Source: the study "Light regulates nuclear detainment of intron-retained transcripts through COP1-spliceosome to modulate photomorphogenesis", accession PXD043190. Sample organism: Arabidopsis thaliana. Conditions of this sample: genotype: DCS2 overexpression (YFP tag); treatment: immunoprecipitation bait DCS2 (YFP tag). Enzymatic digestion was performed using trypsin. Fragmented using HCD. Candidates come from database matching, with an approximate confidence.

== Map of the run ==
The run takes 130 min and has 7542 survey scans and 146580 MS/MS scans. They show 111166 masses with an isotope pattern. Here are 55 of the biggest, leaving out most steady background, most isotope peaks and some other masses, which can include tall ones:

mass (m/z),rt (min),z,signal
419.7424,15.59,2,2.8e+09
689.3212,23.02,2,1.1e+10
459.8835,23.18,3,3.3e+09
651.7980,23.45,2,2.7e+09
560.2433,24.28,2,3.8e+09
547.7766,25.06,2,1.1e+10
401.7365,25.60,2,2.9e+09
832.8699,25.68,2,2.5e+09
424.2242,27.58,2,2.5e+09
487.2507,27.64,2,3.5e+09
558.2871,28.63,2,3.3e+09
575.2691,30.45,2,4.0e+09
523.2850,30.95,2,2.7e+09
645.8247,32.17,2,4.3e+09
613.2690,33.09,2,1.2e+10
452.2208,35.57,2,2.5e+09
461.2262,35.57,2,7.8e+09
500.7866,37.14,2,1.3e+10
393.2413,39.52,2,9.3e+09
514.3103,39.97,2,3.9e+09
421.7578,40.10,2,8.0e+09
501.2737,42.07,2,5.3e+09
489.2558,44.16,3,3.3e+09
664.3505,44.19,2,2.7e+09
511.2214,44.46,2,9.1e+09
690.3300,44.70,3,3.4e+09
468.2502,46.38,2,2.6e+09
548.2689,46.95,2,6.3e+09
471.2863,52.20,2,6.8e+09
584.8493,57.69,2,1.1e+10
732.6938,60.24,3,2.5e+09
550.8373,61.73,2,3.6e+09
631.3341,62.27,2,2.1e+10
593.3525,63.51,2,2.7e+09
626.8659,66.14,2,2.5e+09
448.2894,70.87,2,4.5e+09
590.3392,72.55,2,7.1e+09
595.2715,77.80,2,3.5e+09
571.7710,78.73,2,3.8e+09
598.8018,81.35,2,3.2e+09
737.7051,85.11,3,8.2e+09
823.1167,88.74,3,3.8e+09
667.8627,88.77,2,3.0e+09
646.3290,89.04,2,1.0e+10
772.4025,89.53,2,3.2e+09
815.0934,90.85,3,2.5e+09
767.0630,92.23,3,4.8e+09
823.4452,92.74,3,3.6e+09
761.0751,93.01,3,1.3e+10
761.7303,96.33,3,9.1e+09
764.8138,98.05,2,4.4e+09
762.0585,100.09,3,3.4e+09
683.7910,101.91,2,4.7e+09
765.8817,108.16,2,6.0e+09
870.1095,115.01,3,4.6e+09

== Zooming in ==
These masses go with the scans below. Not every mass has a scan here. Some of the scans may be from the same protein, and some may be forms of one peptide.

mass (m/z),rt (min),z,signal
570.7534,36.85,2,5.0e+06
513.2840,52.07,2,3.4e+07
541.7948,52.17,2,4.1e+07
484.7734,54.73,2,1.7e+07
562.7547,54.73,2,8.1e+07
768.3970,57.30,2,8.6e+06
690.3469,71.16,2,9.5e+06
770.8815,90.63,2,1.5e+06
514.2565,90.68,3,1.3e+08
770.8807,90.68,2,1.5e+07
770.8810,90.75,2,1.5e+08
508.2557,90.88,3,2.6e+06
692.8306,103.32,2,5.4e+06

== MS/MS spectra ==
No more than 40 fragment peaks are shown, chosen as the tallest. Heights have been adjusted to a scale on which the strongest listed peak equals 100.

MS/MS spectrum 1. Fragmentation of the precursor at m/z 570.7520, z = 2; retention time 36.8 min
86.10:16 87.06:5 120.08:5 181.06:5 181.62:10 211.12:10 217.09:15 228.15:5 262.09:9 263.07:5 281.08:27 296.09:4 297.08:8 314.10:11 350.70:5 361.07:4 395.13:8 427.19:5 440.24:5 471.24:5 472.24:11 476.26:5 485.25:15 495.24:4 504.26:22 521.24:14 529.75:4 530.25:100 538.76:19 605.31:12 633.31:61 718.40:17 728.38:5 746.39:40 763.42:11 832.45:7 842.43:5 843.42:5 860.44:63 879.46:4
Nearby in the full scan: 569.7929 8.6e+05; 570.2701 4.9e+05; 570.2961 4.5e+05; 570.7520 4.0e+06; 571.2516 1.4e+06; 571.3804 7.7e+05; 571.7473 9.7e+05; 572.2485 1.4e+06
Annotation: 281.08: y2 +M(ox)D | 395.13: y3 +N | 228.15: b2 +AR | 504.26: b4 +FE | 633.31: b5 +E | 746.39: b6 +L | 860.44: b7 +N | 217.09: y2-CH4SO | 263.07: y2-H2O | 211.12: b2-NH3 | 728.38: b6-H2O | 842.43: b7-H2O | 843.42: b7-NH3 | 495.24: b8-H2O^2 | 605.31: a5 | 718.40: a6 | 832.45: a7 | 538.76: precursor-CH4SO^2 | 262.09: internal NM(ox) | 86.10: Imm-L/I | 87.06: Imm-N | 120.08: Imm-F
Top candidate: ARFEELNM(ox)D - 99%
Protein: Heat shock 70 kDa protein 1 (HSP70-1, P22953) (or a close relative)

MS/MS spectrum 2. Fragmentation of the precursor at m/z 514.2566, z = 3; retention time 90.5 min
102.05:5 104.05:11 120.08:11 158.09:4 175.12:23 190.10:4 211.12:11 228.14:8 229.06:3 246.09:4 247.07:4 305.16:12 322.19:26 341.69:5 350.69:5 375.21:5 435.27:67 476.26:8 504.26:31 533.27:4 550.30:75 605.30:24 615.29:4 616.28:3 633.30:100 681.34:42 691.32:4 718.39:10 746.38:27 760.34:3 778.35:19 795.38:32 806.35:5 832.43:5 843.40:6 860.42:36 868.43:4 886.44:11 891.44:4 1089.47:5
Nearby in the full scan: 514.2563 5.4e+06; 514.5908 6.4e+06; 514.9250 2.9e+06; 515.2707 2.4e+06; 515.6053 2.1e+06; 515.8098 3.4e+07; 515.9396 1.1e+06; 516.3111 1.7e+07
Against scan 1, this peptide measures about 400.26 Da heavier. Recurring here: that scan's b2, b4, b5, b6 and b7. Moved by the same mass: scan 1's y2 to 681.34 (y5 here), y3 to 795.38 (y6 here).
Annotation: 175.12: y1 +R | 322.19: y2 +F | 435.27: y3 +L | 550.30: y4 +D | 681.34: y5 +M | 795.38: y6 +N | 228.14: b2 +AR | 375.21: b3 +F | 504.26: b4 +E | 633.30: b5 +E | 746.38: b6 +L | 860.42: b7 +N | 158.09: y1-NH3 | 305.16: y2-NH3 | 533.27: y4-NH3 | 778.35: y6-NH3 | 891.44: y7-NH3 | 211.12: b2-NH3 | 615.29: b5-H2O | 843.40: b7-NH3 | 1089.47: b9-NH3 | 476.26: a4 | 605.30: a5 | 718.39: a6 | 832.43: a7 | 246.09: internal NM | 247.07: internal MD | 102.05: Imm-E | 104.05: Imm-M | 120.08: Imm-F
Top candidate: ARFEELNMDLFR - 99%
Protein: Heat shock 70 kDa protein 1 (HSP70-1, P22953) (or a close relative)

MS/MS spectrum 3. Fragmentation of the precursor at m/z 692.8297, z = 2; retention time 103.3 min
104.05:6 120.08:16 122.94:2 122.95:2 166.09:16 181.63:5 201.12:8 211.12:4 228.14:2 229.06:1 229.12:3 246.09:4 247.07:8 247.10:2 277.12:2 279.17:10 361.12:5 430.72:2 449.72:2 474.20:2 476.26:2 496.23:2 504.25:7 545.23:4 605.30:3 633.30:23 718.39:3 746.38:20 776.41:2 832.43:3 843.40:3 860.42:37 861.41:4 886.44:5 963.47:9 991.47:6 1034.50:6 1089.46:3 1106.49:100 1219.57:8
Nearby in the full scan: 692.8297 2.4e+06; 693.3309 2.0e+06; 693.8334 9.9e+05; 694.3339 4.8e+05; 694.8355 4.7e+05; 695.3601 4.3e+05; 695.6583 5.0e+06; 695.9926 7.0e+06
Compared with scan 2, this peptide measures about 156.10 Da lighter. The peaks in common include scan 2's b4, b5, b6 and b7. Shifted by that mass: scan 2's y2 to 166.09 (y1 here), y3 to 279.17 (y2 here).
Annotation: 166.09: y1 +F | 279.17: y2 +L | 504.25: b4 | 633.30: b5 +E | 746.38: b6 +L | 860.42: b7 +N | 430.72: b7^2 | 991.47: b8 +M | 496.23: b8^2 | 1106.49: b9 +D | 1219.57: b10 +L | 211.12: b2-NH3 | 843.40: b7-NH3 | 1089.46: b9-NH3 | 545.23: b9-NH3^2 | 476.26: a4 | 605.30: a5 | 718.39: a6 | 832.43: a7 | 963.47: a8 | 201.12: internal DL-CO | 228.14: internal LN | 229.12: internal DL | 246.09: internal NM | 247.07: internal MD | 277.12: internal FE | 361.12: internal NMD | 474.20: internal LNMD | 104.05: Imm-M | 120.08: Imm-F
Top candidate: ARFEELNMDLF - 99%
Protein: Heat shock 70 kDa protein 1 (HSP70-1, P22953) (or a close relative)

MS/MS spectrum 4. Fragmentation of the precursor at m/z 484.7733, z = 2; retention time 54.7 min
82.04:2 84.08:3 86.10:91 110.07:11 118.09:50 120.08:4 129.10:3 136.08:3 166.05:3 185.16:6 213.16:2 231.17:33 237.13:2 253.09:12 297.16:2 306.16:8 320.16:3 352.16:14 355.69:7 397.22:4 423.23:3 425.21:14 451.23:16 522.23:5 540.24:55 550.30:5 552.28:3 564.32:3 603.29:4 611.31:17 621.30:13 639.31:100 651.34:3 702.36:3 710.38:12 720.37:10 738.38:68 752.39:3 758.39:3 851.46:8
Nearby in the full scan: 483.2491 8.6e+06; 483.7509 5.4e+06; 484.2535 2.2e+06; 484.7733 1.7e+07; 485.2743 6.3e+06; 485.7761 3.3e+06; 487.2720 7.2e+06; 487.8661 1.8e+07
Annotation: 118.09: y1 +V | 231.17: y2 +L | 425.21: b4 | 540.24: b5 +D | 639.31: b6 +V | 320.16: b6^2 | 738.38: b7 +V | 851.46: b8 +L | 213.16: y2-H2O | 522.23: b5-H2O | 621.30: b6-H2O | 720.37: b7-H2O | 397.22: a4 | 611.31: a6 | 710.38: a7 | 237.13: internal VH | 253.09: internal HD | 352.16: internal VHD | 451.23: internal VHDV | 86.10: Imm-L/I | 110.07: Imm-H
Top candidate: STVHDVVLV - 99%
Protein: Heat shock 70 kDa protein 1 (HSP70-1, P22953)

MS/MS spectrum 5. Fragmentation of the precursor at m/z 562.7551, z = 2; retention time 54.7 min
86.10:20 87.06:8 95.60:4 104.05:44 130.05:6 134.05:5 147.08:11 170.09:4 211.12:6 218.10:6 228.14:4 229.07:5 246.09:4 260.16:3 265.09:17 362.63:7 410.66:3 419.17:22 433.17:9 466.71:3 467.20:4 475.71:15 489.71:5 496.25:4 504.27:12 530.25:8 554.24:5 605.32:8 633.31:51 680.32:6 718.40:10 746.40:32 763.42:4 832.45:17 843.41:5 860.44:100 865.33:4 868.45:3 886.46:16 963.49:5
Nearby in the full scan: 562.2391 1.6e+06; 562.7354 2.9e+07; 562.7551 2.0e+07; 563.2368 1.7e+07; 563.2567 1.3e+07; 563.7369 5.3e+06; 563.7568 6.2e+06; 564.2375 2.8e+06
Against scan 1, the neutral mass is about 15.99 Da lighter. Shared peaks include that scan's b4, b5, b6 and b7. Moved by the same mass: that scan's y2 to 265.09.
Annotation: 134.05: y1 +D | 265.09: y2 +M | 504.27: b4 | 633.31: b5 +E | 746.40: b6 +L | 860.44: b7 +N | 496.25: b8^2 +M | 211.12: b2-NH3 | 843.41: b7-NH3 | 605.32: a5 | 718.40: a6 | 832.45: a7 | 218.10: internal NM-CO | 246.09: internal NM | 86.10: Imm-L/I | 87.06: Imm-N | 104.05: Imm-M
Top candidate: ARFEELNMD - 99%
Protein: Heat shock 70 kDa protein 1 (HSP70-1, P22953) (or a close relative)

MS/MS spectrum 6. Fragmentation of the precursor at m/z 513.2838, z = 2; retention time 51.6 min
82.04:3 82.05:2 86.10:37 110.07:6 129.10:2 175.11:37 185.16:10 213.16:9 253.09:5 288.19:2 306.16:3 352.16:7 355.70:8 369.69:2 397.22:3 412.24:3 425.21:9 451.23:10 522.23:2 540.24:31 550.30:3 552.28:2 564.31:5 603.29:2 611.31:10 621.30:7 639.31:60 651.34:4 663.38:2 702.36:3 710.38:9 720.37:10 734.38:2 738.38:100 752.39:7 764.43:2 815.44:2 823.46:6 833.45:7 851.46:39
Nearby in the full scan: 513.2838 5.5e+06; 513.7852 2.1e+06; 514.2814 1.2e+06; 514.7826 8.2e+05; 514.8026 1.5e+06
Compared with scan 4, this peptide measures about 57.02 Da heavier. Recurring here: scan 4's b4, b5, b6, b7 and b8. Shifted by that mass: scan 4's y1 to 175.11 (y2 here), y2 to 288.19 (y3 here).
Annotation: 175.11: y2 +VG | 288.19: y3 +L | 425.21: b4 | 540.24: b5 +D | 639.31: b6 +V | 738.38: b7 +V | 369.69: b7^2 | 851.46: b8 +L | 522.23: b5-H2O | 621.30: b6-H2O | 720.37: b7-H2O | 833.45: b8-H2O | 397.22: a4 | 611.31: a6 | 710.38: a7 | 823.46: a8 | 185.16: internal VL-CO | 213.16: internal VL | 253.09: internal HD | 352.16: internal VHD | 451.23: internal VHDV | 86.10: Imm-L/I | 110.07: Imm-H
Top candidate: STVHDVVLVG - 99%
Protein: Heat shock 70 kDa protein 1 (HSP70-1, P22953)

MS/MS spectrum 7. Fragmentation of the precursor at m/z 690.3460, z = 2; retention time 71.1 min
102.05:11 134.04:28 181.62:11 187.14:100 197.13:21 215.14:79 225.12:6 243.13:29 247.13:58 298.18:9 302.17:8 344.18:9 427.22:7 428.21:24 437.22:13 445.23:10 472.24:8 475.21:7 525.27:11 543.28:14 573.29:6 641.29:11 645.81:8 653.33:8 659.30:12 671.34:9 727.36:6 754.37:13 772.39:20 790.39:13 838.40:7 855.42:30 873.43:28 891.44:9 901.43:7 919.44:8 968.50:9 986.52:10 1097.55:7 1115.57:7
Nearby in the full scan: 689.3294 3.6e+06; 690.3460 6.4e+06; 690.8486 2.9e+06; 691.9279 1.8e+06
Annotation: 134.04: y1 +D | 247.13: y2 +I | 215.14: b2 +TL | 302.17: b3 +S | 790.39: b8 | 891.44: b9 +T | 197.13: b2-H2O | 472.24: b5-H2O | 543.28: b6-H2O | 671.34: b7-H2O | 772.39: b8-H2O | 873.43: b9-H2O | 986.52: b10-H2O | 1115.57: b11-H2O | 187.14: a2 | 225.12: internal IE-H2O | 243.13: internal IE | 344.18: internal TIE | 445.23: internal TTIE | 102.05: Imm-E
Top candidate: TLSSTAQTTIEID - 99%
Protein: Heat shock 70 kDa protein 1 (HSP70-1, P22953) (or a close relative)

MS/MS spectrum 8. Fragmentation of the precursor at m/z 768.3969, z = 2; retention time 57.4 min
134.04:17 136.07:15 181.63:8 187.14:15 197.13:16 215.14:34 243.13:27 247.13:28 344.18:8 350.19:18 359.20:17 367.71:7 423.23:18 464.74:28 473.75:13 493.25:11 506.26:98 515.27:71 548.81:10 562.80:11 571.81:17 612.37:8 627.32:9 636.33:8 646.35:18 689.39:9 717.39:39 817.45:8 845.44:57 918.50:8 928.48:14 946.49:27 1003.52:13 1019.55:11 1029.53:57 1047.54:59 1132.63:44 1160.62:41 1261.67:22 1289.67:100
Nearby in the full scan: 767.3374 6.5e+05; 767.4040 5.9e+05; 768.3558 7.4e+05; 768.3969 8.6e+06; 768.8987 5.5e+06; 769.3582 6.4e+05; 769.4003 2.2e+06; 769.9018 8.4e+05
Relative to scan 7, this peptide measures about 156.10 Da heavier. Recurring here: that scan's y1 and y2. Shifted by that mass: scan 7's b8 to 946.49 (b9 here), b9 to 1047.54 (b10 here).
Annotation: 134.04: y1 +D | 247.13: y2 +I | 646.35: b6 | 717.39: b7 +A | 359.20: b7^2 | 845.44: b8 +Q | 423.23: b8^2 | 946.49: b9 +T | 473.75: b9^2 | 1047.54: b10 +T | 1160.62: b11 +I | 1289.67: b12 +E | 350.19: b7-H2O^2 | 928.48: b9-H2O | 464.74: b9-H2O^2 | 1029.53: b10-H2O | 515.27: b10-H2O^2 | 571.81: b11-H2O^2 | 636.33: b12-H2O^2 | 689.39: a7 | 817.45: a8 | 918.50: a9 | 1019.55: a10 | 1132.63: a11 | 1261.67: a12 | 187.14: internal TL-CO | 197.13: internal TL-H2O | 215.14: internal TL | 243.13: internal IE | 344.18: internal TIE
Top candidate: RTLSSTAQTTIEID - 99%
Protein: Heat shock 70 kDa protein 1 (HSP70-1, P22953) (or a close relative)

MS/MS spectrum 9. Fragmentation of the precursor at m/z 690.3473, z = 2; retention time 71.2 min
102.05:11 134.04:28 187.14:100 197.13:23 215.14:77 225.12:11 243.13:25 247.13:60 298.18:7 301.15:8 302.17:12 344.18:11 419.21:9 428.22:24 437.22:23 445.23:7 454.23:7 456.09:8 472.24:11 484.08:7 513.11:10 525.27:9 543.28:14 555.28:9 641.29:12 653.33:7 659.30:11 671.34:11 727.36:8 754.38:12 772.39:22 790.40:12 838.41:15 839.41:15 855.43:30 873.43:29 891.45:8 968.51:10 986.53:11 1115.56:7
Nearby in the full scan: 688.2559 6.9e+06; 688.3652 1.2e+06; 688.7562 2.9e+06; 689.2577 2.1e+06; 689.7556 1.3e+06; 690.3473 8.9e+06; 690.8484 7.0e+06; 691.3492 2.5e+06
Same precursor as scan 7 and at about the same time. The peaks in common include that scan's b2, b3, b8, b9, y1 and y2.
Annotation: 134.04: y1 +D | 247.13: y2 +I | 215.14: b2 +TL | 302.17: b3 +S | 790.40: b8 | 891.45: b9 +T | 197.13: b2-H2O | 472.24: b5-H2O | 543.28: b6-H2O | 671.34: b7-H2O | 772.39: b8-H2O | 873.43: b9-H2O | 986.53: b10-H2O | 1115.56: b11-H2O | 187.14: a2 | 225.12: internal IE-H2O | 243.13: internal IE | 301.15: internal TAQ | 344.18: internal TIE | 445.23: internal TTIE | 102.05: Imm-E
Top candidate: TLSSTAQTTIEID - 99%
Protein: Heat shock 70 kDa protein 1 (HSP70-1, P22953) (or a close relative)

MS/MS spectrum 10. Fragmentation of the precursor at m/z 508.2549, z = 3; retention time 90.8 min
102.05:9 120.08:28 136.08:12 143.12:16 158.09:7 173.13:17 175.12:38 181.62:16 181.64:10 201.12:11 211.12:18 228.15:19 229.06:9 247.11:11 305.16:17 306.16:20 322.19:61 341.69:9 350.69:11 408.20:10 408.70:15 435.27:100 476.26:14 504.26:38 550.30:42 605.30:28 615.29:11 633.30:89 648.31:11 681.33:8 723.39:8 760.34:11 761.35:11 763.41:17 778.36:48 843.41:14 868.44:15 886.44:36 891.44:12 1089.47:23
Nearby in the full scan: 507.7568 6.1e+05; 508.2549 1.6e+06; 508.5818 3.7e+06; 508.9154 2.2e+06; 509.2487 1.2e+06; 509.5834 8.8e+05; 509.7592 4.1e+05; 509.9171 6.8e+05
Annotation: none made
Top candidate: no reliable match

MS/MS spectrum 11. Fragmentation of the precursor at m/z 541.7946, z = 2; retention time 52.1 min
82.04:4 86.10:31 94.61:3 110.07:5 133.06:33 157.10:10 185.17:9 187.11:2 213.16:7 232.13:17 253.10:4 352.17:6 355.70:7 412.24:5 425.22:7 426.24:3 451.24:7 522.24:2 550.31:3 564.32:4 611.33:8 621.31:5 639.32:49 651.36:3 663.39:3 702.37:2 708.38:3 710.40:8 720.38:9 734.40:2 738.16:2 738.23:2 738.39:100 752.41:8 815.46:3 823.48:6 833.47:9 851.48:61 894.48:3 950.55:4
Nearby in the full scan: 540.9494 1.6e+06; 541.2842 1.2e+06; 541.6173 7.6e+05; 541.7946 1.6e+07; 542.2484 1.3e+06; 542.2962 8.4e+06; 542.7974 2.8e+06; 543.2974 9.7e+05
Relative to scan 6, the neutral mass is about 57.02 Da heavier. Recurring here: scan 6's b4, b6, b7 and b8. Shifted by that mass: scan 6's y2 to 232.13 (y3 here).
Annotation: 133.06: y2 +GG | 232.13: y3 +V | 425.22: b4 | 639.32: b6 +DV | 738.39: b7 +V | 851.48: b8 +L | 426.24: b8^2 | 950.55: b9 +V | 522.24: b5-H2O | 621.31: b6-H2O | 720.38: b7-H2O | 833.47: b8-H2O | 611.33: a6 | 710.40: a7 | 823.48: a8 | 157.10: internal VG | 185.17: internal VL-CO | 213.16: internal VL | 253.10: internal HD | 352.17: internal VHD | 451.24: internal VHDV | 86.10: Imm-L/I | 110.07: Imm-H
Top candidate: STVHDVVLVGG - 99%
Protein: Heat shock 70 kDa protein 1 (HSP70-1, P22953)

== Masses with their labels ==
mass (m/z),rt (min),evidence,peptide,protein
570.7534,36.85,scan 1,ARFEELNM(ox)D,HSP70-1 (or a close relative)
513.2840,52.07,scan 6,STVHDVVLVG,HSP70-1
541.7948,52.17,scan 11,STVHDVVLVGG,HSP70-1
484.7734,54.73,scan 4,STVHDVVLV,HSP70-1
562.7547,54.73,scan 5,ARFEELNMD,HSP70-1 (or a close relative)
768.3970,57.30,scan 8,RTLSSTAQTTIEID,HSP70-1 (or a close relative)
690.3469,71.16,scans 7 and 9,TLSSTAQTTIEID,HSP70-1 (or a close relative)
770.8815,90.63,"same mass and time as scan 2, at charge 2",ARFEELNMDLFR,HSP70-1 (or a close relative)
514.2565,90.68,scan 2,ARFEELNMDLFR,HSP70-1 (or a close relative)
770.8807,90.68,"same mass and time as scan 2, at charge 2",ARFEELNMDLFR,HSP70-1 (or a close relative)
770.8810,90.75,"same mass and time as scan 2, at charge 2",ARFEELNMDLFR,HSP70-1 (or a close relative)
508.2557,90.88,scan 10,unassigned,-
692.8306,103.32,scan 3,ARFEELNMDLF,HSP70-1 (or a close relative)

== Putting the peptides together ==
- Scans 1, 2, 3, 4, 5, 6, 7, 8, 9 and 11: 8 peptides of Heat shock 70 kDa protein 1 (HSP70-1, P22953). These scans cover residues 278-291, 306-317 and 335-345 of its 651 residues. 5 of the peptides could also come from a close relative.